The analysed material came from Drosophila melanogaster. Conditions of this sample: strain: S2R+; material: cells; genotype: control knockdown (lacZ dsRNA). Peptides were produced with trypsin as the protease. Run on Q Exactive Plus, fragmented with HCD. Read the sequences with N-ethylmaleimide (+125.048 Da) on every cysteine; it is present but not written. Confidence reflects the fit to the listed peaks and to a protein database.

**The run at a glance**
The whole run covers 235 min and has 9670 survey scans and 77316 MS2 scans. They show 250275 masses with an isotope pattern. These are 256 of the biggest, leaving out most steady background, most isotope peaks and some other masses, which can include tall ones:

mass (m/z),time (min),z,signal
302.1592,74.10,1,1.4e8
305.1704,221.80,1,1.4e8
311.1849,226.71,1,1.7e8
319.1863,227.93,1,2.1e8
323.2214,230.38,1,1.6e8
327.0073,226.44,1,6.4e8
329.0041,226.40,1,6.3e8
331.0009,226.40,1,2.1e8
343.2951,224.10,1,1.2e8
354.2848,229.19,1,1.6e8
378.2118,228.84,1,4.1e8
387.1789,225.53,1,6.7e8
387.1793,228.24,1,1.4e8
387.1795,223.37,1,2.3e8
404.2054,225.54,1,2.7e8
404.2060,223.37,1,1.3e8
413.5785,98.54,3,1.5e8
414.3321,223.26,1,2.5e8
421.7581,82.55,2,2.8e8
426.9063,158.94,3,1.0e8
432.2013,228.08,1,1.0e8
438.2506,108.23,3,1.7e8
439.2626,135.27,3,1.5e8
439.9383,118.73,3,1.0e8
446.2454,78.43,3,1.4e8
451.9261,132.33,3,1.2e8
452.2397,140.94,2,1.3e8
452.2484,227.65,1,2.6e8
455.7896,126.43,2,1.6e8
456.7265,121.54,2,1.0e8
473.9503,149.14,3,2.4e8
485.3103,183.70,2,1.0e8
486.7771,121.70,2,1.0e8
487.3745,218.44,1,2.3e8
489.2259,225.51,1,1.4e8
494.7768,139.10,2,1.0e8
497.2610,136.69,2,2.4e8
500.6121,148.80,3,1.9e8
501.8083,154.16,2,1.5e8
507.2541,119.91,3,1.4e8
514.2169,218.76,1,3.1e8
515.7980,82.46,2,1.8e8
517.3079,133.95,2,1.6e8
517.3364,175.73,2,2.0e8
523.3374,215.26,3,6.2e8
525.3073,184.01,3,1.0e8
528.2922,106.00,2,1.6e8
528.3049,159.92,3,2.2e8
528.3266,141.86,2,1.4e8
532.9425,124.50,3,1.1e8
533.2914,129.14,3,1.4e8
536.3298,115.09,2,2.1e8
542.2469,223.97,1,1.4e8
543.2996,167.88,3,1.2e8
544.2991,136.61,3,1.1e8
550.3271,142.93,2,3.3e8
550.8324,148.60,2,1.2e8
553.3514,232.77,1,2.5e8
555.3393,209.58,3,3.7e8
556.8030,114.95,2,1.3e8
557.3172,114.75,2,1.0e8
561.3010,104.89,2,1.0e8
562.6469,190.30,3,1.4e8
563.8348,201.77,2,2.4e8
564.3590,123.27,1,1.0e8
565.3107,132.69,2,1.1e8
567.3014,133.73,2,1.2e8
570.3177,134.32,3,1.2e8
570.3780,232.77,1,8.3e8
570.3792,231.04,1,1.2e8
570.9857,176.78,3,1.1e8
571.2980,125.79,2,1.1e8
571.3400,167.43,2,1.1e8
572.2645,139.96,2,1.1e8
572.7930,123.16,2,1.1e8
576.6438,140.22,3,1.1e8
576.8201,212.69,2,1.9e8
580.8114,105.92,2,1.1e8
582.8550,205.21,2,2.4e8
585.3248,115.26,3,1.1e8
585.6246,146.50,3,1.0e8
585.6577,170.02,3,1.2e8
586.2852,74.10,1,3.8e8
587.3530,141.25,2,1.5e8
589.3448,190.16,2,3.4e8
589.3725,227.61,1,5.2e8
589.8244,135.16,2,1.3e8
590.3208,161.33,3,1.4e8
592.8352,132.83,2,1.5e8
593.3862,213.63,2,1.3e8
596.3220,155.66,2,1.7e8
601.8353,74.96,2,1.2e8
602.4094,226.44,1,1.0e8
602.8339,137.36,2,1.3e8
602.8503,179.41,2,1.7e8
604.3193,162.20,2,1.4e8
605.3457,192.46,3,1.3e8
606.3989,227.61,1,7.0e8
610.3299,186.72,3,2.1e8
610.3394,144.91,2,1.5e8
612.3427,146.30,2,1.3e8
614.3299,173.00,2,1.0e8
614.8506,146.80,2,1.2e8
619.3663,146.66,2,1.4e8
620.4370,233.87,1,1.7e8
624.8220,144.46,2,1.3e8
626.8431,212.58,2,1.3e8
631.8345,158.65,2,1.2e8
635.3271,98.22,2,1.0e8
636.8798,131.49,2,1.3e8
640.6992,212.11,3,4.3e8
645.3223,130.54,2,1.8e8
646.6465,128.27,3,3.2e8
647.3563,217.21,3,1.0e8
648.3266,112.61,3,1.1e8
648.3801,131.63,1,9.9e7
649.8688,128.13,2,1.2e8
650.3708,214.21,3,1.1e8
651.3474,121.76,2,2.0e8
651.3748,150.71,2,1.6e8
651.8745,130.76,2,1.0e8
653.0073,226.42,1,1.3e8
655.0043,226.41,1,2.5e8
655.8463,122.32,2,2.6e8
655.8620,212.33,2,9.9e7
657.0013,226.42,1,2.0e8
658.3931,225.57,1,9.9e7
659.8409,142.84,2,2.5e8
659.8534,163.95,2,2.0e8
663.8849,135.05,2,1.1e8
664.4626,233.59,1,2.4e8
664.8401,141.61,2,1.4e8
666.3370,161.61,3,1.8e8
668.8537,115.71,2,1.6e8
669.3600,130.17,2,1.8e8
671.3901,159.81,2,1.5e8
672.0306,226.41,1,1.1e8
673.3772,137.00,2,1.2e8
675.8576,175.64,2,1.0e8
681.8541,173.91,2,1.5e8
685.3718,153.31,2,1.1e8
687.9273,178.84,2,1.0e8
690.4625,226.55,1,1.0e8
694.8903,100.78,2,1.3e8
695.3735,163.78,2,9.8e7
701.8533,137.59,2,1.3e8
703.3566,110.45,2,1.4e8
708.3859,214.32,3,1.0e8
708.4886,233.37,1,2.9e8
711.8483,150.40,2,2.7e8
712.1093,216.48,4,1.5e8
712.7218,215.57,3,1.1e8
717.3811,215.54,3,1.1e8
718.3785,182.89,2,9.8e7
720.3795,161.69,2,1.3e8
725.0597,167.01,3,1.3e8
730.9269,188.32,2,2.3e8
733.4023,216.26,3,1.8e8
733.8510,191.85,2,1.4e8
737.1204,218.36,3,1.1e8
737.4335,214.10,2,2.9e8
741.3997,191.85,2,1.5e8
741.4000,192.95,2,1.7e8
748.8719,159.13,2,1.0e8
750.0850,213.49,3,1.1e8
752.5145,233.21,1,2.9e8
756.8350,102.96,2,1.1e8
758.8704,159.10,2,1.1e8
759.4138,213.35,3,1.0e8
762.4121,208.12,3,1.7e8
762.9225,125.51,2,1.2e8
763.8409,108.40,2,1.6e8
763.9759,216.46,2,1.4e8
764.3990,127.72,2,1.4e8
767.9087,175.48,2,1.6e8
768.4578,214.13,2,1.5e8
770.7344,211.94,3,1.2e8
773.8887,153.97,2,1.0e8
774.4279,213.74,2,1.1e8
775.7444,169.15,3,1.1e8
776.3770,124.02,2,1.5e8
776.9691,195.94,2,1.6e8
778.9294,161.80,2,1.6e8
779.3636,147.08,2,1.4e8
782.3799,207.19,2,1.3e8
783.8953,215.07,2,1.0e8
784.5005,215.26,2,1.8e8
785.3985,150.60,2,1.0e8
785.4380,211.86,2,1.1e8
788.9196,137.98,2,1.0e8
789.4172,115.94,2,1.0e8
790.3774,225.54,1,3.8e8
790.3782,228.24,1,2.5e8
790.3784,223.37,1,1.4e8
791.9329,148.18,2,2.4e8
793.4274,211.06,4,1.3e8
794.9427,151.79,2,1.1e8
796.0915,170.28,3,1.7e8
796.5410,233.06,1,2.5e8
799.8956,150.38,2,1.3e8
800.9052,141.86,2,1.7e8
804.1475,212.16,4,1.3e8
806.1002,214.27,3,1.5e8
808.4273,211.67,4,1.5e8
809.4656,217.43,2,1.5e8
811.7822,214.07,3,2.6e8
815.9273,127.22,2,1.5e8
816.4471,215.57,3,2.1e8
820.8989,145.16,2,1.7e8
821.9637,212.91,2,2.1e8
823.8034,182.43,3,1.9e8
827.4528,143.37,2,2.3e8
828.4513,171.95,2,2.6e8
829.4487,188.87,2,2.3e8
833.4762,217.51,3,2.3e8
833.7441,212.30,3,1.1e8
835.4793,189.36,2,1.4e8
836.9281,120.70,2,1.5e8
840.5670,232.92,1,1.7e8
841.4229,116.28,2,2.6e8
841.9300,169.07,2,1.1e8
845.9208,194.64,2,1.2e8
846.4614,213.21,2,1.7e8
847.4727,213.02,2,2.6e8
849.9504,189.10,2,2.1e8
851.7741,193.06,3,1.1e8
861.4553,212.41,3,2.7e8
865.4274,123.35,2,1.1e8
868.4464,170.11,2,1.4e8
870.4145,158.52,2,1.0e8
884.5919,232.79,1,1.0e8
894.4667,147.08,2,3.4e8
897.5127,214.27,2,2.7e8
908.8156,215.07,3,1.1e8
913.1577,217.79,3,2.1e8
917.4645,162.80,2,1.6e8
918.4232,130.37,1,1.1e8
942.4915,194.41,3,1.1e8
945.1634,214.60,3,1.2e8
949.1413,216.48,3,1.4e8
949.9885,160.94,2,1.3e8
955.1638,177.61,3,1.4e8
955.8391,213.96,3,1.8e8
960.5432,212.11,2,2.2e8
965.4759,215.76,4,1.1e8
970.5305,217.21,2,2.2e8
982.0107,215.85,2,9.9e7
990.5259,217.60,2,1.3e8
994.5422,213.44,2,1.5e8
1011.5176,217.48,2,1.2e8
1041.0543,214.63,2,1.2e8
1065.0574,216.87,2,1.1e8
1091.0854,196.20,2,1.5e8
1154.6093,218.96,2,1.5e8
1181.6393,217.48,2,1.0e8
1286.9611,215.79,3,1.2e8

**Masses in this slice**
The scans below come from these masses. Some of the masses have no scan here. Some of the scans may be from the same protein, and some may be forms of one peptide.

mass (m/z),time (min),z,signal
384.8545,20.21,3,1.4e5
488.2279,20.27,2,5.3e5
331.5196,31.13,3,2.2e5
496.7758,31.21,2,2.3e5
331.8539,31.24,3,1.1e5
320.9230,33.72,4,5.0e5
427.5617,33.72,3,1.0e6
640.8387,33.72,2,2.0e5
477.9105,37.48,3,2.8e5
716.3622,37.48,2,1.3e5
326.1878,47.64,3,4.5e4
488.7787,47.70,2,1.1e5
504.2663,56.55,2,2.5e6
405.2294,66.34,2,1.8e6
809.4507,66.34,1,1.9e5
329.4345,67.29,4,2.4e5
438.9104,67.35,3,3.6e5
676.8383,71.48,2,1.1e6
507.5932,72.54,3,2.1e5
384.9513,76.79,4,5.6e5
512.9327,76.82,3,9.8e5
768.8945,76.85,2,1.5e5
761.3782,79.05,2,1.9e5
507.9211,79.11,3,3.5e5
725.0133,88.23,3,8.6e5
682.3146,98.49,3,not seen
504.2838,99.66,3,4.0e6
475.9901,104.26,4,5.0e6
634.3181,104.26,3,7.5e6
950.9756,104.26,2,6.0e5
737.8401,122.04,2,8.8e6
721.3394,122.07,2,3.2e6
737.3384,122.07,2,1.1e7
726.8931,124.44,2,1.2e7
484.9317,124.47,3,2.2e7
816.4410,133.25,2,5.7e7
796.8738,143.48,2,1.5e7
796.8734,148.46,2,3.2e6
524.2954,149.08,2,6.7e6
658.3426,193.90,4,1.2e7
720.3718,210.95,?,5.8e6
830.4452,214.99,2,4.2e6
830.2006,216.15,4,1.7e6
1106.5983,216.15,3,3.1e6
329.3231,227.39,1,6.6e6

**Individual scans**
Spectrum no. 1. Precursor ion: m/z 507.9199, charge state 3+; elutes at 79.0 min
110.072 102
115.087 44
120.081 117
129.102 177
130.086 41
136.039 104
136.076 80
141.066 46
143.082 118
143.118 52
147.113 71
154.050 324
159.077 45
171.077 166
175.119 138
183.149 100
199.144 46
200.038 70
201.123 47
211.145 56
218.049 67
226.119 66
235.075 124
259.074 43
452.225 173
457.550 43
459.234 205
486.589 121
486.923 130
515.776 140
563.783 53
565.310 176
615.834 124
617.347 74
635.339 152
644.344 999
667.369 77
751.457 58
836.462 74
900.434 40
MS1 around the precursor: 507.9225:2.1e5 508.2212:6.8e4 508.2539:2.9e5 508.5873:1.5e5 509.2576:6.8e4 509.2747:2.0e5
Peak assignments:
imm(Y): 136.076
int GT-H2O: 141.066
int GT: 159.077
b2-CH4SO: 171.077
y1: 175.119
int IP-CO: 183.149
int TV: 201.123
int IP: 211.145
b2: 235.075
y4: 452.225
y8 2+: 459.234
p-CH4SO 3+: 486.589
p-CH4SO 3+ isotope: 486.923
y9 2+: 515.776
y10 2+: 565.310
y11 2+: 615.834
y12-H2O 2+: 635.339
y12 2+: 644.344
y8-NH3: 900.434
Top candidate: SM[Oxidation]GTVIPRPN[Deamidated]GGYR
Assignment confidence: 95%
Source protein: Calcium-transporting ATPase (PMCA, Q59DP9)

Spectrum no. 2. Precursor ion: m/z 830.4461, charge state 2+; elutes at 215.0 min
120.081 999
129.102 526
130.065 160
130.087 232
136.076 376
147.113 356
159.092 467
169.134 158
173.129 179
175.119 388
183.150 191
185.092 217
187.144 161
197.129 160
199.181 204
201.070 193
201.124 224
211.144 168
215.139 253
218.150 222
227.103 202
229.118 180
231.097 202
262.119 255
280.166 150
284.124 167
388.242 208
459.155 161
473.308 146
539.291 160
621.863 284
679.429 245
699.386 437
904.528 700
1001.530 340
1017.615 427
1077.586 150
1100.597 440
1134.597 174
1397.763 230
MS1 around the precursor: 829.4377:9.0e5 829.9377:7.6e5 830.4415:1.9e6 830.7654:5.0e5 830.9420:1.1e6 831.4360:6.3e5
Peak assignments:
imm(F): 120.081
y1-H2O: 129.102
y1-NH3: 130.087
y1: 147.113
b2: 231.097
b3: 459.155
y5: 473.308
y9: 904.528
y10: 1017.615
Top candidate: TECALLGFVQGLGVK
Assignment confidence: 90%
Source protein: Calcium-transporting ATPase (PMCA, Q59DP9)

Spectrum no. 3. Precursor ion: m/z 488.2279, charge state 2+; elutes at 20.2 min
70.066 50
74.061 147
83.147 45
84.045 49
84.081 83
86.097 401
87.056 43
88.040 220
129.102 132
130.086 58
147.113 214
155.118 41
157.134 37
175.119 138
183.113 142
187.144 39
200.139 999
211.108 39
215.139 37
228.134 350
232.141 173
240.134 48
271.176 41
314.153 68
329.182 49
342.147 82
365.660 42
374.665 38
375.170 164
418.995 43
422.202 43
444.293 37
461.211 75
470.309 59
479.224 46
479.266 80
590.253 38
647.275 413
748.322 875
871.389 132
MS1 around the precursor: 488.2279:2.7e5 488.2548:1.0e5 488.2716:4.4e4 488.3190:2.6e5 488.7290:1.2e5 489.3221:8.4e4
Peak assignments:
imm(T): 74.061
imm(E-H2O): 84.045
imm(L/I): 86.097
a1: 87.056
imm(D): 88.040
y1: 175.119
int LT-CO: 187.144
a2: 200.139
b2-NH3: 211.108
int LT: 215.139
b2: 228.134
y2: 232.141
b3: 329.182
y7-H2O 2+: 365.660
y7 2+: 374.665
y8-H2O 2+: 422.202
y4: 461.211
p-H2O 2+: 479.224
y5: 590.253
y6: 647.275
y7: 748.322
Top candidate: NLTGENDGR
Assignment confidence: 99%
Source protein: Calcium-transporting ATPase (PMCA, Q59DP9)

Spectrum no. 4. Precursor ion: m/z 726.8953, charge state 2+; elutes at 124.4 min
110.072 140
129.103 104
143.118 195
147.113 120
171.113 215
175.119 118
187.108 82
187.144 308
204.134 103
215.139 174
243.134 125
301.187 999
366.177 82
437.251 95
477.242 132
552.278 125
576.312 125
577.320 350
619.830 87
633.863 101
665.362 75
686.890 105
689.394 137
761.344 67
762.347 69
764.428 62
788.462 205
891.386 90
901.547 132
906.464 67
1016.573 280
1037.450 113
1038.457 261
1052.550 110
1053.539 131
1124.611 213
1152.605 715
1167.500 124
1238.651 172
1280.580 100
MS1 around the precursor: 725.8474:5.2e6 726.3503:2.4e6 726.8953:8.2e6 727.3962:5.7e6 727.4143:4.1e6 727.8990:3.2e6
Peak assignments:
y1-H2O: 129.103
int VA-CO: 143.118
y1: 147.113
int VA: 171.113
y2-NH3: 187.108
a2: 187.144
y2: 204.134
b2: 215.139
y3: 301.187
y10 2+: 576.312
y11 2+: 619.830
b8: 906.464
y9: 1052.550
b9: 1053.539
a10: 1124.611
b10: 1152.605
y11: 1238.651
Top candidate: TISVAYRDFVPGK
Assignment confidence: 99%
Source protein: Calcium-transporting ATPase (PMCA, Q59DP9)
Probably mixed in: SVIHDIVLVGGSTR, charge 2, m/z 726.91; its peaks: y1 175.119, b4 437.251, y5 477.242, b5 552.278, b6 665.362, y7 689.394, b7 764.428, y8 788.462, y9 901.547, y10 1016.573

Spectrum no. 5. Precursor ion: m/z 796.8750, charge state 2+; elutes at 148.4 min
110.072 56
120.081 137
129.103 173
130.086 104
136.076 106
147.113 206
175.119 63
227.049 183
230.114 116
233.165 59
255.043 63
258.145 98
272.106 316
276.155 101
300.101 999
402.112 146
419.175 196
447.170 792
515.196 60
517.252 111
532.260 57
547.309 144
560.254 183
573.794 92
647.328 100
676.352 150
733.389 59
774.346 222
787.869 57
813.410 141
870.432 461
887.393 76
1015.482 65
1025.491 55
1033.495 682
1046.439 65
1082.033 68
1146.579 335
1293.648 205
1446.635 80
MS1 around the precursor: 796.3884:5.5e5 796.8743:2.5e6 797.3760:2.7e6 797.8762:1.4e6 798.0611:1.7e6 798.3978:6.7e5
Peak assignments:
imm(H): 110.072
imm(F): 120.081
y1-H2O: 129.103
y1-NH3: 130.086
imm(Y): 136.076
y1: 147.113
y2-H2O: 258.145
a2: 272.106
y2: 276.155
b2: 300.101
a3: 419.175
b3: 447.170
y9 2+: 517.252
a4: 532.260
y5: 547.309
b4: 560.254
y10 2+: 573.794
y11 2+: 647.328
y6: 676.352
p-H2O 2+: 787.869
y7: 813.410
y8: 870.432
y9-H2O: 1015.482
y9: 1033.495
b8: 1046.439
y10: 1146.579
y11: 1293.648
b12: 1446.635
Top candidate: CAFIYGHEGTLEK
Assignment confidence: 99%
Source protein: Calcium-transporting ATPase (PMCA, Q59DP9)

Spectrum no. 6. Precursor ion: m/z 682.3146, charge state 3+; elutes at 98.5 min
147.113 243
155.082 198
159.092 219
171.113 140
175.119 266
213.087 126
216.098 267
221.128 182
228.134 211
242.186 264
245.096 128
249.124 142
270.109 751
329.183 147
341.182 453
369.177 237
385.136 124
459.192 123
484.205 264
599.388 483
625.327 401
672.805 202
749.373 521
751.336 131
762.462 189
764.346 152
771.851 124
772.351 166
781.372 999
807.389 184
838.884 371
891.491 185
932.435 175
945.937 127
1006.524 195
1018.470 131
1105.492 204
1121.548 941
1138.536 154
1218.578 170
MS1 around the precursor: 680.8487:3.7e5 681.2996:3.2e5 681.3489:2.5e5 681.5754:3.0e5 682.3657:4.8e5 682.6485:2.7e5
Peak assignments:
y1: 147.113
b2: 155.082
b3: 270.109
a4: 341.182
b4: 369.177
int VDPM[Oxidation]: 459.192
b5: 484.205
y15-CH4SO 2+: 749.373
y15 2+: 781.372
y16 2+: 838.884
y18 2+: 945.937
y10: 1018.470
y11: 1105.492
b12-CH4SO: 1121.548
y12: 1218.578
Top candidate: GPDVDPM[Oxidation]VLSGTHVM[Oxidation]EGSGK
Assignment confidence: 90%
Source protein: Calcium-transporting ATPase (PMCA, Q59DP9)

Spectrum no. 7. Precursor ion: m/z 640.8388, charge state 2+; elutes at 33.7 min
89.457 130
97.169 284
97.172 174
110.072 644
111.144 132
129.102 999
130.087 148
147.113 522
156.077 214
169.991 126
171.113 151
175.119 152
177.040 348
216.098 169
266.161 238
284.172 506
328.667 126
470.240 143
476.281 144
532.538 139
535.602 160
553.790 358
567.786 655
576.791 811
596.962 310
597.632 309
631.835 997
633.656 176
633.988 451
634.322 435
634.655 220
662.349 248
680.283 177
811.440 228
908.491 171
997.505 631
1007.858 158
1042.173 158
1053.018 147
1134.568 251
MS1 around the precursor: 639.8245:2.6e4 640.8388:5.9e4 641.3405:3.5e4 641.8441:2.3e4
Peak assignments:
imm(H): 110.072
y1-H2O: 129.102
y1-NH3: 130.087
y1: 147.113
b2: 171.113
y2-H2O: 266.161
y2: 284.172
y4: 470.240
b10 2+: 567.786
p-H2O 2+: 631.835
b7: 811.440
b9: 997.505
b10: 1134.568
Top candidate: GLQNRIEGEHK
Assignment confidence: 90%
Source protein: Calcium-transporting ATPase (PMCA, Q59DP9)

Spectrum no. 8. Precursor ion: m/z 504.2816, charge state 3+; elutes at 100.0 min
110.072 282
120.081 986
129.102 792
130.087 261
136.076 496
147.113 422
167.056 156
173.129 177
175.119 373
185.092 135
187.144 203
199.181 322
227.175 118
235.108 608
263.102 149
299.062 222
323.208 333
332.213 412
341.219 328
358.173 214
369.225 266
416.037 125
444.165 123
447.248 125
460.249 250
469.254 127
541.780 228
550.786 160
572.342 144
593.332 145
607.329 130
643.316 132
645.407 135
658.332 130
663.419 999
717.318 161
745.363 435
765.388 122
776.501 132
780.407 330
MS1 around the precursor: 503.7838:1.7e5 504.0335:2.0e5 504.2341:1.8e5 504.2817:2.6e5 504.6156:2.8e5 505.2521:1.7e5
Peak assignments:
imm(F): 120.081
y1-H2O: 129.102
y1-NH3: 130.087
y1: 147.113
y3-H2O: 323.208
y6 2+: 332.213
y3: 341.219
int GSNV: 358.173
y6: 663.419
b7-H2O: 717.318
y7: 776.501
Top candidate: ETFGSNVIPPKPPK
Assignment confidence: 90%
Source protein: Calcium-transporting ATPase (PMCA, Q59DP9)

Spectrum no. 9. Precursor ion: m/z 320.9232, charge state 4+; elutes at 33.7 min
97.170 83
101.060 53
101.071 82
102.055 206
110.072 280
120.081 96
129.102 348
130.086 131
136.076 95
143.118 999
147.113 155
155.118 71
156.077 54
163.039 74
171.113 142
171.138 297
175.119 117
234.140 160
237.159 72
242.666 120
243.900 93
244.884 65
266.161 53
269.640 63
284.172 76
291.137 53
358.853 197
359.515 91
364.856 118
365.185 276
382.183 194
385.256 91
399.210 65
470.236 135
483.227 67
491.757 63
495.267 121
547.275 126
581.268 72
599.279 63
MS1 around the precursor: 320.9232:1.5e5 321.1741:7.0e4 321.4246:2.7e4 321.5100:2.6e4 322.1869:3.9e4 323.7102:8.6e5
Same neutral mass as scan 7, at another charge and at about the same time. Shared peaks include that scan's b2, y1, y2 and y4.
Peak assignments:
imm(Q): 101.071
imm(E): 102.055
imm(H): 110.072
y1-H2O: 129.102
y1-NH3: 130.086
a2: 143.118
y1: 147.113
b2: 171.113
y2-H2O: 266.161
y2: 284.172
y5-H2O 2+: 291.137
int QNR: 399.210
y4: 470.236
y8 2+: 491.757
y9-NH3 2+: 547.275
y5-H2O: 581.268
y5: 599.279
Top candidate: GLQNRIEGEHK
Assignment confidence: 99%
Source protein: Calcium-transporting ATPase (PMCA, Q59DP9)

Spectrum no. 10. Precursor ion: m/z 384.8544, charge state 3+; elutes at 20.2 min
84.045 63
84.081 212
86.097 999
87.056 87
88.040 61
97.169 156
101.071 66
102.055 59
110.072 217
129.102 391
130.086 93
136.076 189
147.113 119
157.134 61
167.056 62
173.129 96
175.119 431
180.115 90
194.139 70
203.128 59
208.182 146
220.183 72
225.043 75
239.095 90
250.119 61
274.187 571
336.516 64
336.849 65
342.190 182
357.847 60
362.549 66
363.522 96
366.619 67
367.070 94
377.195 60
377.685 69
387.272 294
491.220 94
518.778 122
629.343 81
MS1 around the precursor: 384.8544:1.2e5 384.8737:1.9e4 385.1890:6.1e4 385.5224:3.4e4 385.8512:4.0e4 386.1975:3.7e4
Peak assignments:
imm(K-NH3): 84.081
imm(L/I): 86.097
imm(N): 87.056
imm(D): 88.040
y1: 175.119
y3 2+: 194.139
y2: 274.187
p-CH4SO 3+: 363.522
y3: 387.272
Top candidate: M[Oxidation]M[Oxidation]KDNNLVR
Assignment confidence: 90%
Source protein: Calcium-transporting ATPase (PMCA, Q59DP9)

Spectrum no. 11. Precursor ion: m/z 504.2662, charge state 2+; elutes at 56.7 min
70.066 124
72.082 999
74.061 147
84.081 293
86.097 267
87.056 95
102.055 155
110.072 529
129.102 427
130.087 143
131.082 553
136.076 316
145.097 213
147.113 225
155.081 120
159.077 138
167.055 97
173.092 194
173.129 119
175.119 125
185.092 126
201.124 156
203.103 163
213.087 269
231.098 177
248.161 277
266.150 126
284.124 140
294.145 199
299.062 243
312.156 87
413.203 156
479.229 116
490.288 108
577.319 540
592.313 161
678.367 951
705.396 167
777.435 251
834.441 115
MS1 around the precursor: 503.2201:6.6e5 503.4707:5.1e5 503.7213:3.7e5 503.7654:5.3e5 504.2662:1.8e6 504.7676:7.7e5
Peak assignments:
imm(V): 72.082
imm(T): 74.061
imm(K-NH3): 84.081
imm(L/I): 86.097
a1: 102.055
y1-H2O: 129.102
y1-NH3: 130.087
y1: 147.113
int TV-CO: 173.129
int TV: 201.124
a2: 203.103
b2-H2O: 213.087
b2: 231.098
y2: 248.161
b3-H2O: 312.156
b4-H2O: 413.203
y4: 490.288
y5: 577.319
y6: 678.367
y7: 777.435
Top candidate: ETVTSEITK
Assignment confidence: 99%
Source protein: Calcium-transporting ATPase (PMCA, Q59DP9)

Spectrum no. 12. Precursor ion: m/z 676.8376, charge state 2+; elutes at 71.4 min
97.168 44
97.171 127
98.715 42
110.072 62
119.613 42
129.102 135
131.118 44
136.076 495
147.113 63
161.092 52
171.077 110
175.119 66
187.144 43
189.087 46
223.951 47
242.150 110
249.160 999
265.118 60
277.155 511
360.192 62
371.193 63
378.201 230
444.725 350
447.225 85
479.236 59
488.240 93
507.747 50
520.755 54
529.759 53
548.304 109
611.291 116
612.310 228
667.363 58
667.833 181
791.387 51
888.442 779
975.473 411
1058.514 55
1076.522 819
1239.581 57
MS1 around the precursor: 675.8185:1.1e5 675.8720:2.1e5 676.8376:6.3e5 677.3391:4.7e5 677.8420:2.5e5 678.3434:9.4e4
Peak assignments:
y1-H2O: 129.102
imm(Y): 136.076
y1: 147.113
int TS-CO: 161.092
int TS-H2O: 171.077
int TS: 189.087
a2: 249.160
int YT: 265.118
b2: 277.155
b3-H2O: 360.192
b3: 378.201
y9 2+: 444.725
b4-H2O: 447.225
y10-H2O 2+: 479.236
y10 2+: 488.240
y11-H2O 2+: 529.759
y6: 548.304
y12-H2O 2+: 611.291
p-H2O 2+: 667.833
y8: 791.387
y9: 888.442
b9: 975.473
y11-H2O: 1058.514
y11: 1076.522
y12: 1239.581
Top candidate: LYTSPNEGLSGSK
Assignment confidence: 99%
Source protein: Calcium-transporting ATPase (PMCA, Q59DP9)

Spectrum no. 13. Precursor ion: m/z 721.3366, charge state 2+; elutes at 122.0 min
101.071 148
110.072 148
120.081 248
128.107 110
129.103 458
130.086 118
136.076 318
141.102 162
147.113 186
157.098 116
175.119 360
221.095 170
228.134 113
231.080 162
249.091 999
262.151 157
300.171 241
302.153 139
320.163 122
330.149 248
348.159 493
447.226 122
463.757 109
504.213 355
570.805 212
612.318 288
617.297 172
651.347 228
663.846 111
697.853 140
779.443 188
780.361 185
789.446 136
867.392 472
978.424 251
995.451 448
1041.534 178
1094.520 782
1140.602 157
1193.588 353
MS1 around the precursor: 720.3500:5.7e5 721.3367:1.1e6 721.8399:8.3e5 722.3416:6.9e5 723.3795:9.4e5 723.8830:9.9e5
Peak assignments:
imm(Q): 101.071
y1-H2O: 129.103
y1-NH3: 130.086
imm(Y): 136.076
y1: 147.113
a2: 221.095
int VQ: 228.134
b2-H2O: 231.080
b2: 249.091
a3: 320.163
b3-H2O: 330.149
b3: 348.159
b4: 447.226
y3: 504.213
y4: 617.297
y5: 780.361
y6: 867.392
y7-NH3: 978.424
y7: 995.451
y8: 1094.520
y9: 1193.588
Top candidate: M[Oxidation]TVVQSYICEK
Assignment confidence: 99%
Source protein: Calcium-transporting ATPase (PMCA, Q59DP9)

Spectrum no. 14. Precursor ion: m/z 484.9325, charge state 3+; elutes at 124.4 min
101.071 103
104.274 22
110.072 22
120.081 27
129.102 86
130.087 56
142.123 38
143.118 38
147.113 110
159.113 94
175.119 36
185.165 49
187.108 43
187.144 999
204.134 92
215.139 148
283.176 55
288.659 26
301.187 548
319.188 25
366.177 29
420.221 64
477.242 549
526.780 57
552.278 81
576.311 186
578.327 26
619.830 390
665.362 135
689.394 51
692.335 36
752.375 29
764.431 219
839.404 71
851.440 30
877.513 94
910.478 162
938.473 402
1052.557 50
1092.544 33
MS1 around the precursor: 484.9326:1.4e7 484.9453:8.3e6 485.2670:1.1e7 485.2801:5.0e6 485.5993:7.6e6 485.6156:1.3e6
Same neutral mass as scan 4, in a different charge state and at about the same time. Recurring here: that scan's b2, y1, y2, y3, y9, y10 2+ and y11 2+.
Peak assignments:
imm(F): 120.081
y1-H2O: 129.102
y1-NH3: 130.087
y1: 147.113
y2-NH3: 187.108
a2: 187.144
y2: 204.134
b2: 215.139
y3-H2O: 283.176
y3: 301.187
y9 2+: 526.780
y10 2+: 576.311
y11 2+: 619.830
y9: 1052.557
Top candidate: TISVAYRDFVPGK
Assignment confidence: 99%
Source protein: Calcium-transporting ATPase (PMCA, Q59DP9)
Probably mixed in: SVIHDIVLVGGSTR, charge 3, m/z 484.94; its peaks: y1 175.119, y4 420.221, y5 477.242, b5 552.278, b6 665.362, y7 689.394, b7 764.431, b8 877.513

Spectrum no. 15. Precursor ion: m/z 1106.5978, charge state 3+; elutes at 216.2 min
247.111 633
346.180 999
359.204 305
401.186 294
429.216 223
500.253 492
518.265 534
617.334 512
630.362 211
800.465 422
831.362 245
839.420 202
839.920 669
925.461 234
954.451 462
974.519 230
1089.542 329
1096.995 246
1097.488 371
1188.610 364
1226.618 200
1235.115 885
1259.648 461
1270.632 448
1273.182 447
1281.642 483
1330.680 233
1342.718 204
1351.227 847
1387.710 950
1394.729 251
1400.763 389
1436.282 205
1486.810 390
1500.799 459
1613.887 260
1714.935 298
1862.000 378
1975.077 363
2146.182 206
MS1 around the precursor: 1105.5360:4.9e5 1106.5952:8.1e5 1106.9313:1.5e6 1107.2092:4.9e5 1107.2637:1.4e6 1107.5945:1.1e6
Peak assignments:
b2: 247.111
b3: 346.180
b4-H2O: 429.216
b5-H2O: 500.253
b5: 518.265
b6: 617.334
y8: 974.519
y9: 1089.542
y10: 1188.610
y11: 1259.648
y24 2+: 1273.182
y12: 1330.680
y26-NH3 2+: 1342.718
y26 2+: 1351.227
y13: 1387.710
y27 2+: 1400.763
y28 2+: 1436.282
y29 2+: 1486.810
y14: 1500.799
y15: 1613.887
y16: 1714.935
y17: 1862.000
y18: 1975.077
Top candidate: M[Oxidation]VVTAVGVNSQAGIIFTLLGAAVDEQEAEIKK
Assignment confidence: 99%
Source protein: Calcium-transporting ATPase (PMCA, Q59DP9)

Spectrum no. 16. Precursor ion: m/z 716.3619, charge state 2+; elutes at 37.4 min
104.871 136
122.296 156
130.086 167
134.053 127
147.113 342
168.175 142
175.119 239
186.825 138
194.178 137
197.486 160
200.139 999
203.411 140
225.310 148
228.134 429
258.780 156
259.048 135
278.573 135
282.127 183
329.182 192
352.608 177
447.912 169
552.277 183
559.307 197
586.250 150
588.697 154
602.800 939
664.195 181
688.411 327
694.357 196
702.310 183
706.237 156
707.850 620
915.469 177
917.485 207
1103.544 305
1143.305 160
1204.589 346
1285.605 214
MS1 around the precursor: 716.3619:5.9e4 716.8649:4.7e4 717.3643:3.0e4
Relative to scan 3, this peptide measures about 456.27 Da heavier. Shared peaks include scan 3's b2 and b3. Shifted by that mass, divided by the ion's charge: scan 3's y2 to 688.411 (y6 here), y4 to 917.485 (y8 here), y6 to 1103.544 (y10 here), y7 to 1204.589 (y11 here), y7 2+ to 602.800 (y11 2+ here).
Peak assignments:
y1-NH3: 130.086
y1: 147.113
a2: 200.139
b2: 228.134
b3: 329.182
y10 2+: 552.277
y11 2+: 602.800
y6: 688.411
p-NH3 2+: 707.850
y8: 917.485
y10: 1103.544
y11: 1204.589
b12: 1285.605
Top candidate: NLTGENDGRSQIK
Assignment confidence: 90%
Source protein: Calcium-transporting ATPase (PMCA, Q59DP9)

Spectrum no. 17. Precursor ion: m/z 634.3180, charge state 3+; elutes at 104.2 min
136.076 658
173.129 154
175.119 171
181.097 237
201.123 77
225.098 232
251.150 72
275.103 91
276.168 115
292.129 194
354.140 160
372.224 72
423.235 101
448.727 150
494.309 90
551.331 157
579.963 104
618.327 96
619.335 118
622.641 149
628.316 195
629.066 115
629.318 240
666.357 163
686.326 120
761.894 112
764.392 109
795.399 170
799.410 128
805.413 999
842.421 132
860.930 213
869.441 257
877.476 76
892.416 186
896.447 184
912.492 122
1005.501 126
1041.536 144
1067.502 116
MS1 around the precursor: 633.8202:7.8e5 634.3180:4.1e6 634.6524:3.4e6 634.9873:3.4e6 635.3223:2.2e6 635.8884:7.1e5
Peak assignments:
imm(Y): 136.076
int SI-CO: 173.129
y1: 175.119
int SI: 201.123
b2-NH3: 275.103
y2: 276.168
b2: 292.129
y3: 423.235
y7 2+: 448.727
y4: 551.331
y14 3+: 579.963
p-H2O 3+: 628.316
y5: 666.357
y12 2+: 761.894
y6: 795.399
y13 2+: 805.413
y14-NH3 2+: 860.930
y14 2+: 869.441
b7: 892.416
y7: 896.447
b8: 1005.501
Top candidate: YQSIRDEITEDKFTR
Assignment confidence: 99%
Source protein: Calcium-transporting ATPase (PMCA, Q59DP9)

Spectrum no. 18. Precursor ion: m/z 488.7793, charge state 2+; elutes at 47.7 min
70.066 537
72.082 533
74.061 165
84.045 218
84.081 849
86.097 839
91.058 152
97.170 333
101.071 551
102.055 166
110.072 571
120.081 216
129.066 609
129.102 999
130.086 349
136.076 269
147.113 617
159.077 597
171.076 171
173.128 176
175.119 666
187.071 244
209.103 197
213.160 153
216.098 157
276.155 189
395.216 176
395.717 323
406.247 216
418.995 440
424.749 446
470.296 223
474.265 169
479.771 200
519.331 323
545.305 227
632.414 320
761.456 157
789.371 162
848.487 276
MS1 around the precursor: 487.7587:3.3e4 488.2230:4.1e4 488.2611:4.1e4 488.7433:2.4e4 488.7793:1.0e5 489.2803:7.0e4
Peak assignments:
imm(E-H2O): 84.045
imm(K-NH3): 84.081
imm(L/I): 86.097
a2: 101.071
imm(E): 102.055
b2: 129.066
y1-H2O: 129.102
y1-NH3: 130.086
y1: 147.113
b3: 216.098
y3: 406.247
y7 2+: 424.749
p-H2O 2+: 479.771
y4: 519.331
y5: 632.414
y6: 761.456
y7: 848.487
Top candidate: GASEIIMKK
Assignment confidence: 99%
Source protein: Calcium-transporting ATPase (PMCA, Q59DP9)

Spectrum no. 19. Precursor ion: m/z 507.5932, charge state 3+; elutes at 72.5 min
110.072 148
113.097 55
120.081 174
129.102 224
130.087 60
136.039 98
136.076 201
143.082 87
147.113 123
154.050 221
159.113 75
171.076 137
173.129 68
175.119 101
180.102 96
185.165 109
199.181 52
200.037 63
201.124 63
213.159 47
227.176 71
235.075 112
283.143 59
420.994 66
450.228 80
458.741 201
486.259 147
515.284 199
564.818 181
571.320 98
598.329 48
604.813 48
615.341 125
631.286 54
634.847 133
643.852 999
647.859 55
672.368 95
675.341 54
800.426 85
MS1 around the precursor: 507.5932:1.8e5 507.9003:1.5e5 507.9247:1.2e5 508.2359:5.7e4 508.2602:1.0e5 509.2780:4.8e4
Against scan 1, this peptide measures about 0.98 Da lighter. Shared peaks include that scan's b2 and y1. Moved by the same mass, divided by the ion's charge: that scan's y8 2+ to 458.741, y9 2+ to 515.284, y10 2+ to 564.818, y11 2+ to 615.341, y12 2+ to 643.852.
Peak assignments:
imm(Y): 136.076
b2-CH4SO: 171.076
int TV-CO: 173.129
y1: 175.119
int VI-CO: 185.165
int TV: 201.124
int VI: 213.159
b2: 235.075
y8-NH3 2+: 450.228
y8 2+: 458.741
p-CH4SO 3+: 486.259
y9 2+: 515.284
y10 2+: 564.818
y11 2+: 615.341
y12-H2O 2+: 634.847
y12 2+: 643.852
Top candidate: SM[Oxidation]GTVIPRPNGGYR
Assignment confidence: 90%
Source protein: Calcium-transporting ATPase (PMCA, Q59DP9)

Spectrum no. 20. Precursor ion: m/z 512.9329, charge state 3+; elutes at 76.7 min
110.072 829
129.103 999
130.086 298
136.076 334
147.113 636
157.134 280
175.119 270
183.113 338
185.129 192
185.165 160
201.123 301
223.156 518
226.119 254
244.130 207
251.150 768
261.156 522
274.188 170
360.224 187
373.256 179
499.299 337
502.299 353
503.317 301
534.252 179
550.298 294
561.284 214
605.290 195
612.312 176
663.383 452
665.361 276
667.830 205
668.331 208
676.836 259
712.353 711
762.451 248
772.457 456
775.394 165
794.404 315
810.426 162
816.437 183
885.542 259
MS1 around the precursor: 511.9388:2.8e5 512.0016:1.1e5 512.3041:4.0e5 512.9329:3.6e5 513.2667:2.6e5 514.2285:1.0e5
Peak assignments:
imm(H): 110.072
y1-H2O: 129.103
y1-NH3: 130.086
y1: 147.113
a2: 157.134
b2: 185.129
y10 2+: 612.312
y11-H2O 2+: 667.830
y11-H2O 2+ isotope: 668.331
y11 2+: 676.836
y12 2+: 712.353
Top candidate: IAENGGIHELCKK
Assignment confidence: 90%
Source protein: Calcium-transporting ATPase (PMCA, Q59DP9)
Probably mixed in: EVEYEVVR, charge 2, m/z 511.76; its peaks: y1 175.119, y2 274.188, y3 373.256, y4 502.299, y5 665.361, y6 794.404

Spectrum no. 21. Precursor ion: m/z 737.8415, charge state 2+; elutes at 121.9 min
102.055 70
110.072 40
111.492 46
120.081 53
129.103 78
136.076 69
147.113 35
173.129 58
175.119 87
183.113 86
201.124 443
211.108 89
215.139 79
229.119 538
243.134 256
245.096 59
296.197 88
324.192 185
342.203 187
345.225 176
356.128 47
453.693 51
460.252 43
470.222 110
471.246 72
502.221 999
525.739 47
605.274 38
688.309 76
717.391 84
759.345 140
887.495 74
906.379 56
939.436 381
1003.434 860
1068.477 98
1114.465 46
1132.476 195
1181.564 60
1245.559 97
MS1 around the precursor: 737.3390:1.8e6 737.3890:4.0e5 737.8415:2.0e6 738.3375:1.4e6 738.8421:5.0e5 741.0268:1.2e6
Peak assignments:
a1: 102.055
y1: 175.119
a2: 201.124
b2-H2O: 211.108
int IE-CO: 215.139
b2: 229.119
int IE: 243.134
int PM[Oxidation]: 245.096
b3-H2O: 324.192
b3: 342.203
y3: 345.225
y7 2+: 453.693
y4: 460.252
y8-CH4SO 2+: 470.222
b4: 471.246
y8 2+: 502.221
y5: 688.309
y6: 759.345
y7: 906.379
y8-CH4SO: 939.436
y8: 1003.434
y9-CH4SO: 1068.477
y9-H2O: 1114.465
y9: 1132.476
y10-CH4SO: 1181.564
y10: 1245.559
Top candidate: EVIEPM[Oxidation]ACDGLR at M+1
Assignment confidence: 99%
Source protein: Calcium-transporting ATPase (PMCA, Q59DP9)

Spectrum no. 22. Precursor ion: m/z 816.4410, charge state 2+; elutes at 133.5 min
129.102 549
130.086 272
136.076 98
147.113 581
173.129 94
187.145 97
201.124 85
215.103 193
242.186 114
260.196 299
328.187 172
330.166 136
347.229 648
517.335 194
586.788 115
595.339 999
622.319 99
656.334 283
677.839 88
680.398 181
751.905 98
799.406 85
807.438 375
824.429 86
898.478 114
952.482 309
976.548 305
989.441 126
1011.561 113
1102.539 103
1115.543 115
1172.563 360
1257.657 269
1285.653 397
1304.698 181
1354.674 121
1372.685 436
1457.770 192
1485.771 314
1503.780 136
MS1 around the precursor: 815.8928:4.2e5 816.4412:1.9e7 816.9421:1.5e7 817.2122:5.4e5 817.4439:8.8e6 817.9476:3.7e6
Peak assignments:
y1-H2O: 129.102
y1-NH3: 130.086
imm(Y): 136.076
y1: 147.113
int IS-CO: 173.129
int IS: 201.124
b2: 215.103
y2-H2O: 242.186
y2: 260.196
b3: 328.187
int TID: 330.166
y3: 347.229
y5: 517.335
b11 2+: 586.788
y11 2+: 595.339
b6: 656.334
b13-H2O 2+: 677.839
y6: 680.398
p-H2O 2+: 807.438
b8: 824.429
b9: 952.482
y9: 976.548
b10: 1115.543
b11: 1172.563
a12: 1257.657
b12: 1285.653
y12: 1304.698
b13-H2O: 1354.674
b13: 1372.685
a14: 1457.770
b14: 1485.771
Top candidate: [Acetyl]-ATIDGRPAQYGISLK
Assignment confidence: 99%
Source protein: Calcium-transporting ATPase (PMCA, Q59DP9)

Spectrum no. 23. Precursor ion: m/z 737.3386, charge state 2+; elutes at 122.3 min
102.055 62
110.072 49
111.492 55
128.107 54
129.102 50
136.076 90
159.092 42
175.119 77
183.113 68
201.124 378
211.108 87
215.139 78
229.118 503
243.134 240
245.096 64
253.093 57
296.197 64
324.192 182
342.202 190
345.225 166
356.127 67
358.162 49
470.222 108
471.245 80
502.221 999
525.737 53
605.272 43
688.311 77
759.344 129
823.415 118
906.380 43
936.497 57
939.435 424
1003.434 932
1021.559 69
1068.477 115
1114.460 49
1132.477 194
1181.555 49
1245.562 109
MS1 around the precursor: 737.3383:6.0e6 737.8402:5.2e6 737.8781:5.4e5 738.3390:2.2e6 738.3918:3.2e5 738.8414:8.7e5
Peak assignments:
a1: 102.055
y1: 175.119
a2: 201.124
b2-H2O: 211.108
int IE-CO: 215.139
b2: 229.118
int IE: 243.134
int PM[Oxidation]: 245.096
b3-H2O: 324.192
b3: 342.202
y3: 345.225
y8-CH4SO 2+: 470.222
b4: 471.245
y8 2+: 502.221
y5: 688.311
y6: 759.344
y7: 906.380
y8-CH4SO: 939.435
y8: 1003.434
y9-CH4SO: 1068.477
y9-H2O: 1114.460
y9: 1132.477
y10-CH4SO: 1181.555
y10: 1245.562
Top candidate: EVIEPM[Oxidation]ACDGLR
Assignment confidence: 99%
Source protein: Calcium-transporting ATPase (PMCA, Q59DP9)

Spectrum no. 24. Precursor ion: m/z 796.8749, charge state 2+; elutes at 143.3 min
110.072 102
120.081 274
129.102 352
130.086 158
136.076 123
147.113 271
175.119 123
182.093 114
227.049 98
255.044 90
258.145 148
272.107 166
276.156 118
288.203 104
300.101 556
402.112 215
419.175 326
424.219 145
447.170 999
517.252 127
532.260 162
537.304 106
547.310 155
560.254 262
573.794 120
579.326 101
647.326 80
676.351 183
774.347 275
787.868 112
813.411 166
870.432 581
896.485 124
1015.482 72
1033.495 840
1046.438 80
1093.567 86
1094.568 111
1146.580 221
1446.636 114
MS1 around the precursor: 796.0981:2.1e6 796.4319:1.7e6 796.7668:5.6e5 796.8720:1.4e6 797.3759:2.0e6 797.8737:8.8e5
Same precursor as scan 5, but 5 min earlier. Recurring here: that scan's y6, y7, y8, y9, y9 2+, y10, y10 2+ and y11 2+.
Peak assignments:
imm(H): 110.072
imm(F): 120.081
y1-H2O: 129.102
y1-NH3: 130.086
imm(Y): 136.076
y1: 147.113
y2-H2O: 258.145
a2: 272.107
y2: 276.156
b2: 300.101
a3: 419.175
b3: 447.170
y9 2+: 517.252
a4: 532.260
y5: 547.310
b4: 560.254
y10 2+: 573.794
y11 2+: 647.326
y6: 676.351
p-H2O 2+: 787.868
y7: 813.411
y8: 870.432
y9-H2O: 1015.482
y9: 1033.495
b8: 1046.438
y10: 1146.580
b12: 1446.636
Top candidate: CAFIYGHEGTLEK
Assignment confidence: 99%
Source protein: Calcium-transporting ATPase (PMCA, Q59DP9)

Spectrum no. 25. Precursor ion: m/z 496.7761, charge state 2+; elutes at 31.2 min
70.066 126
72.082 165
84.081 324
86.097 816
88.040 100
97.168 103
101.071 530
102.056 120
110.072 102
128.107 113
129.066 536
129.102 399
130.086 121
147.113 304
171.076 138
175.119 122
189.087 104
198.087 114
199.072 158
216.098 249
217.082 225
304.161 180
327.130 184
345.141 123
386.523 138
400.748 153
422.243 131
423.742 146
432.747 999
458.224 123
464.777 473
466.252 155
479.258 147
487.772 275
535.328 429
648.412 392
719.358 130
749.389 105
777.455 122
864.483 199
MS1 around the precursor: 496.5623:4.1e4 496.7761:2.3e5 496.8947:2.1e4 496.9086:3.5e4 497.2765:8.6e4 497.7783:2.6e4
Compared with scan 18, the neutral mass is about 15.99 Da heavier. Shared peaks include that scan's b2, b3 and y1. Moved by the same mass: scan 18's y3 to 422.243, y4 to 535.328, y5 to 648.412, y6 to 777.455, y7 to 864.483.
Peak assignments:
imm(K-NH3): 84.081
imm(L/I): 86.097
a2: 101.071
imm(E): 102.056
b2: 129.066
y1-H2O: 129.102
y1-NH3: 130.086
y1: 147.113
int SE-CO: 189.087
b3-H2O: 198.087
int SE-H2O: 199.072
b3: 216.098
int SE: 217.082
b4-H2O: 327.130
b4: 345.141
y7-CH4SO 2+: 400.748
y3: 422.243
y7-H2O 2+: 423.742
y7 2+: 432.747
b5: 458.224
p-CH4SO 2+: 464.777
p-H2O 2+: 487.772
y4: 535.328
y5: 648.412
y6: 777.455
y7: 864.483
Top candidate: GASEIIM[Oxidation]KK
Assignment confidence: 99%
Source protein: Calcium-transporting ATPase (PMCA, Q59DP9)

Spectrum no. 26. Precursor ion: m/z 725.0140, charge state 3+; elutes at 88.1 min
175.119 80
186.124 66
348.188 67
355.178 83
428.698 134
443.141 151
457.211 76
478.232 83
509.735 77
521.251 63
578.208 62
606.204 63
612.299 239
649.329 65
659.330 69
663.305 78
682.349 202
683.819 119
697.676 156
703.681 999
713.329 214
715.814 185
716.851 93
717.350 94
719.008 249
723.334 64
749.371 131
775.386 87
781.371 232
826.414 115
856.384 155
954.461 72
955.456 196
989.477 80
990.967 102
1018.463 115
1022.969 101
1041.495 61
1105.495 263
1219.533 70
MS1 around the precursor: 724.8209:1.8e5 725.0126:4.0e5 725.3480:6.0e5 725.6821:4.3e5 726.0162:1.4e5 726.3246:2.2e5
Relative to scan 6, the neutral mass is about 128.10 Da heavier. Recurring here: that scan's y10, y11 and y15 2+. Shifted by that mass: that scan's b5 to 612.299 (b6 here).
Peak assignments:
b2: 186.124
y4: 348.188
b7 2+: 355.178
b8 2+: 428.698
b9 2+: 478.232
y10 2+: 509.735
b6: 612.299
y13 2+: 659.330
y19 3+: 663.305
p-CH4SO 3+: 703.681
b14-H2O 2+: 716.851
b14-H2O 2+ isotope: 717.350
p-H2O 3+: 719.008
y7: 723.334
y15-CH4SO 2+: 749.371
b15 2+: 775.386
y15 2+: 781.371
b8: 856.384
y10-CH4SO: 954.461
b9: 955.456
y20-CH4SO 2+: 990.967
y10: 1018.463
y20 2+: 1022.969
y11-CH4SO: 1041.495
y11: 1105.495
Top candidate: KGPDVDPM[Oxidation]VLSGTHVM[Oxidation]EGSGK
Assignment confidence: 99%
Source protein: Calcium-transporting ATPase (PMCA, Q59DP9)
Probably mixed in: QTDDYINAAYM[Oxidation]K, charge 2, m/z 724.82; its peaks: y3 457.211, y6 713.329, y7 826.414, y8 989.477, y10 1219.533

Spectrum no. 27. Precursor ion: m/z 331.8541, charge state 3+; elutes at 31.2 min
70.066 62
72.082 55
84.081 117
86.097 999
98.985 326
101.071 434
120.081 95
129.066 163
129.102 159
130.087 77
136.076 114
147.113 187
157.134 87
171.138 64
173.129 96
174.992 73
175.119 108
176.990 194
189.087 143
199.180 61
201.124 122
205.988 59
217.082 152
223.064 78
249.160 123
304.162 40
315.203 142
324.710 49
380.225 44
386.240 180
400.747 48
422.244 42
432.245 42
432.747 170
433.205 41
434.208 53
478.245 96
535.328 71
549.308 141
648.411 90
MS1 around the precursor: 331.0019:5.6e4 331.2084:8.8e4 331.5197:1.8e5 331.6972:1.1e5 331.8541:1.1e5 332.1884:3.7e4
Peak assignments:
imm(K-NH3): 84.081
imm(L/I): 86.097
a2: 101.071
b2: 129.066
y1-H2O: 129.102
y1-NH3: 130.087
y1: 147.113
int SE-CO: 189.087
int SE: 217.082
y5 2+: 324.710
y6-H2O 2+: 380.225
y7-CH4SO 2+: 400.747
y3: 422.244
y7 2+: 432.747
y4: 535.328
y5: 648.411
Top candidate: GASEIIM[Oxidation]KK at M+1
Assignment confidence: 99%
Source protein: Calcium-transporting ATPase (PMCA, Q59DP9)

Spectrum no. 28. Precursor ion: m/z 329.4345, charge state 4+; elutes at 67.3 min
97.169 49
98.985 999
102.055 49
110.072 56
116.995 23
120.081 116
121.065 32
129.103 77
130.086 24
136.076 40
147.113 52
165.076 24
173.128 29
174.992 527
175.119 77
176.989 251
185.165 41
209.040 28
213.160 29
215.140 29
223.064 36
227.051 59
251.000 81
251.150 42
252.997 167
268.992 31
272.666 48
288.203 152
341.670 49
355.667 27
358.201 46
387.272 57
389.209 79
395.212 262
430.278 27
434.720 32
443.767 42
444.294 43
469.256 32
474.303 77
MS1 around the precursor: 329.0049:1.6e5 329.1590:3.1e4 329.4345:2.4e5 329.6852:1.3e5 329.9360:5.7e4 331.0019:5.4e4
Peak assignments:
imm(E): 102.055
imm(H): 110.072
imm(F): 120.081
y1: 175.119
a2: 215.140
y2: 288.203
y9 3+: 358.201
y3: 387.272
y7 2+: 443.767
y4: 474.303
Top candidate: IEGEHKFSVIR
Assignment confidence: 99%
Source protein: Calcium-transporting ATPase (PMCA, Q59DP9)

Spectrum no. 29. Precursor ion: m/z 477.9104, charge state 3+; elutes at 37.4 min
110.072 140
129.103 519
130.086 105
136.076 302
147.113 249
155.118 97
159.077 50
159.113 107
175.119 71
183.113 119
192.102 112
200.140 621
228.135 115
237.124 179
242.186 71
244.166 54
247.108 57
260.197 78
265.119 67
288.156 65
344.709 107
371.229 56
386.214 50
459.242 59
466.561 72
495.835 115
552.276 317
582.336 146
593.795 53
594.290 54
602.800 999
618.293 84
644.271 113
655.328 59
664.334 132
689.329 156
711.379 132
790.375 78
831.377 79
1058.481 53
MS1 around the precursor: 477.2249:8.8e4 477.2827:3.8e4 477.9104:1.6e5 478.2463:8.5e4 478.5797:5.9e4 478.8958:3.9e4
Same neutral mass as scan 16, at another charge and at about the same time. Shared peaks include that scan's b2, y1, y10 2+ and y11 2+.
Peak assignments:
y1-H2O: 129.103
y1-NH3: 130.086
y1: 147.113
int TG: 159.077
a2: 200.140
b2: 228.135
y2-H2O: 242.186
y2: 260.197
y6 2+: 344.709
y3-NH3: 371.229
y8 2+: 459.242
y10 2+: 552.276
y11-H2O 2+: 593.795
y11-NH3 2+: 594.290
y11 2+: 602.800
Top candidate: NLTGENDGRSQIK
Assignment confidence: 99%
Source protein: Calcium-transporting ATPase (PMCA, Q59DP9)

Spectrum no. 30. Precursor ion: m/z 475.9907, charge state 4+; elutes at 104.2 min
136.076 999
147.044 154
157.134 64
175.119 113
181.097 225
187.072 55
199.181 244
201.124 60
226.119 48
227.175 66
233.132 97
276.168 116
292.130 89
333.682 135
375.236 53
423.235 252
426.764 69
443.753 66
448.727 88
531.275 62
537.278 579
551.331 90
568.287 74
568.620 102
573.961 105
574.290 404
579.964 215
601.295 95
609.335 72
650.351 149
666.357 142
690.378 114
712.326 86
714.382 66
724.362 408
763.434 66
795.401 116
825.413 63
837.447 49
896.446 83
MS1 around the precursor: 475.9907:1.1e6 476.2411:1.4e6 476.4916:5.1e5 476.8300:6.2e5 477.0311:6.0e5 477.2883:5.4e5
Same neutral mass as scan 17, in a different charge state and at about the same time. Shared peaks include that scan's y2, y3, y4, y5, y6, y7, y7 2+ and y14 3+.
Peak assignments:
imm(Y): 136.076
y1: 175.119
int SI: 201.124
y2: 276.168
b2: 292.130
y5 2+: 333.682
y3: 423.235
y7 2+: 448.727
y13 3+: 537.278
y4: 551.331
y14 3+: 579.964
y5: 666.357
y6: 795.401
y7: 896.446
Top candidate: YQSIRDEITEDKFTR
Assignment confidence: 99%
Source protein: Calcium-transporting ATPase (PMCA, Q59DP9)
Probably mixed in: LIDAYLSR, charge 2, m/z 475.77; its peaks: b2 227.175, y3 375.236, y5 609.335, y6 724.362, y7 837.447

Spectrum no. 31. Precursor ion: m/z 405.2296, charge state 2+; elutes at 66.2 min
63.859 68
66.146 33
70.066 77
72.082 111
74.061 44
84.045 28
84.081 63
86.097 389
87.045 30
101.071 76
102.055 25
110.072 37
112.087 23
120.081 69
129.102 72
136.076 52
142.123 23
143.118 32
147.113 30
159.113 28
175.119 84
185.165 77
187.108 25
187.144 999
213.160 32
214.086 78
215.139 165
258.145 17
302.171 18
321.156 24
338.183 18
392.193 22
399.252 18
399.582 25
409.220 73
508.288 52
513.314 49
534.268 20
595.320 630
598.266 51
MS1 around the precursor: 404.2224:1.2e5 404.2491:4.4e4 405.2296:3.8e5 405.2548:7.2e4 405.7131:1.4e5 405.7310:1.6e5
Against scan 4, the neutral mass is about 643.33 Da lighter. The peaks in common include that scan's b2. Shifted by that mass: scan 4's y9 to 409.220 (y3 here), y11 to 595.320 (y5 here).
Peak assignments:
imm(V): 72.082
a1: 74.061
imm(L/I): 86.097
imm(R-NH3): 112.087
imm(Y): 136.076
int SV-CO: 159.113
y1: 175.119
int SV: 187.108
a2: 187.144
b2: 215.139
int SVA: 258.145
b3: 302.171
y2-NH3: 321.156
y2: 338.183
y3-NH3: 392.193
y3: 409.220
y4: 508.288
y5: 595.320
Top candidate: TISVAYR
Assignment confidence: 99%
Source protein: Calcium-transporting ATPase (PMCA, Q59DP9)

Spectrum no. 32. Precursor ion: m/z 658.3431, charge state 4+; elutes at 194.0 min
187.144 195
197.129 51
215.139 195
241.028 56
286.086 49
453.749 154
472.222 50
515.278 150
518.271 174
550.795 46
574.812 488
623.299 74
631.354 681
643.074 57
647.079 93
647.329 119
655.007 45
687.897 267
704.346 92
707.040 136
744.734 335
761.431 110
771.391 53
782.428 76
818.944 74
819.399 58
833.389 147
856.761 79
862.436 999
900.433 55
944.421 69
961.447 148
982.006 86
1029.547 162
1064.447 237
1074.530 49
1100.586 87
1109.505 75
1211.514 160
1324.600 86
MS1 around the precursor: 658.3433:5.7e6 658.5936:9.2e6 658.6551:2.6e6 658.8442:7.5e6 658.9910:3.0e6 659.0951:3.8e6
Peak assignments:
b2: 286.086
y7 2+: 453.749
y8 2+: 518.271
y9 2+: 574.812
y10 2+: 631.354
y16 3+: 655.007
y11 2+: 687.897
y5-NH3: 704.346
y17 3+: 707.040
y18 3+: 744.734
y12 2+: 761.431
y19 3+: 782.428
y13 2+: 818.944
y16 2+: 982.006
b9: 1109.505
Top candidate: CGILRPNDDFLILEGKEFNRR
Assignment confidence: 99%
Source protein: Calcium-transporting ATPase (PMCA, Q59DP9)

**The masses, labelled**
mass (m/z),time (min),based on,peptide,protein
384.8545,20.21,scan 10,M[Oxidation]M[Oxidation]KDNNLVR,PMCA
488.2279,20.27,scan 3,NLTGENDGR,PMCA
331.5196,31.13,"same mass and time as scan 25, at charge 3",GASEIIM[Oxidation]KK,PMCA
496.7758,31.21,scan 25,GASEIIM[Oxidation]KK,PMCA
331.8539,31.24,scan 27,GASEIIM[Oxidation]KK at M+1,PMCA
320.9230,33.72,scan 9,GLQNRIEGEHK,PMCA
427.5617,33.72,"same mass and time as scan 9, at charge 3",GLQNRIEGEHK,PMCA
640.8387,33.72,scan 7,GLQNRIEGEHK,PMCA
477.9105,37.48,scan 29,NLTGENDGRSQIK,PMCA
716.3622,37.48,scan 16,NLTGENDGRSQIK,PMCA
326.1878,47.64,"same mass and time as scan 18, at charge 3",GASEIIMKK,PMCA
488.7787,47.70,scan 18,GASEIIMKK,PMCA
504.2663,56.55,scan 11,ETVTSEITK,PMCA
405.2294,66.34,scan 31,TISVAYR,PMCA
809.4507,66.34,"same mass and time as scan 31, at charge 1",TISVAYR,PMCA
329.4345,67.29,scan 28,IEGEHKFSVIR,PMCA
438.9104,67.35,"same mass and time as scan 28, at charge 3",IEGEHKFSVIR,PMCA
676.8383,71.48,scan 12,LYTSPNEGLSGSK,PMCA
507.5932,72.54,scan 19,SM[Oxidation]GTVIPRPNGGYR,PMCA
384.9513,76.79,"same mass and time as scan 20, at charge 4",IAENGGIHELCKK,PMCA
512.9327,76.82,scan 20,IAENGGIHELCKK,PMCA
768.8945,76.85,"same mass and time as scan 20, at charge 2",IAENGGIHELCKK,PMCA
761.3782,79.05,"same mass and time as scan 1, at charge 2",SM[Oxidation]GTVIPRPN[Deamidated]GGYR,PMCA
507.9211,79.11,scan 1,SM[Oxidation]GTVIPRPN[Deamidated]GGYR,PMCA
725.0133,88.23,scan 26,KGPDVDPM[Oxidation]VLSGTHVM[Oxidation]EGSGK,PMCA
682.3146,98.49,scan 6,GPDVDPM[Oxidation]VLSGTHVM[Oxidation]EGSGK,PMCA
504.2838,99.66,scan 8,ETFGSNVIPPKPPK,PMCA
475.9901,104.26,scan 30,YQSIRDEITEDKFTR,PMCA
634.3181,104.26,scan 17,YQSIRDEITEDKFTR,PMCA
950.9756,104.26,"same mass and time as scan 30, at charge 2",YQSIRDEITEDKFTR,PMCA
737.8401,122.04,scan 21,EVIEPM[Oxidation]ACDGLR at M+1,PMCA
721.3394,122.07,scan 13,M[Oxidation]TVVQSYICEK,PMCA
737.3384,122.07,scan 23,EVIEPM[Oxidation]ACDGLR,PMCA
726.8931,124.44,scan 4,TISVAYRDFVPGK,PMCA
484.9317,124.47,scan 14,TISVAYRDFVPGK,PMCA
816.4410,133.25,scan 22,[Acetyl]-ATIDGRPAQYGISLK,PMCA
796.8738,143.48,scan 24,CAFIYGHEGTLEK,PMCA
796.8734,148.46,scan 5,CAFIYGHEGTLEK,PMCA
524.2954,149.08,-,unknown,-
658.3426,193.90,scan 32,CGILRPNDDFLILEGKEFNRR,PMCA
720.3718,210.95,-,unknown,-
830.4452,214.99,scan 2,TECALLGFVQGLGVK,PMCA
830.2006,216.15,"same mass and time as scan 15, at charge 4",M[Oxidation]VVTAVGVNSQAGIIFTLLGAAVDEQEAEIKK,PMCA
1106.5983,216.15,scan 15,M[Oxidation]VVTAVGVNSQAGIIFTLLGAAVDEQEAEIKK,PMCA
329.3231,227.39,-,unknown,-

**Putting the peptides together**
- Scans 1, 2, 3, 4, 5, 6, 7, 8, 9, 10, 11, 12, 13, 14, 15, 16, 17, 18, 19, 20, 21, 22, 23, 24, 25, 26, 27, 28, 29, 30, 31 and 32: 23 peptides of Calcium-transporting ATPase (PMCA, Q59DP9). These scans cover residues 2-16, 33-58, 66-79, 159-174, 228-280, 293-305, 314-322, 434-442, 469-479, 529-558, 568-581, 586-607, 619-643 and 715-735 of its 1255 residues.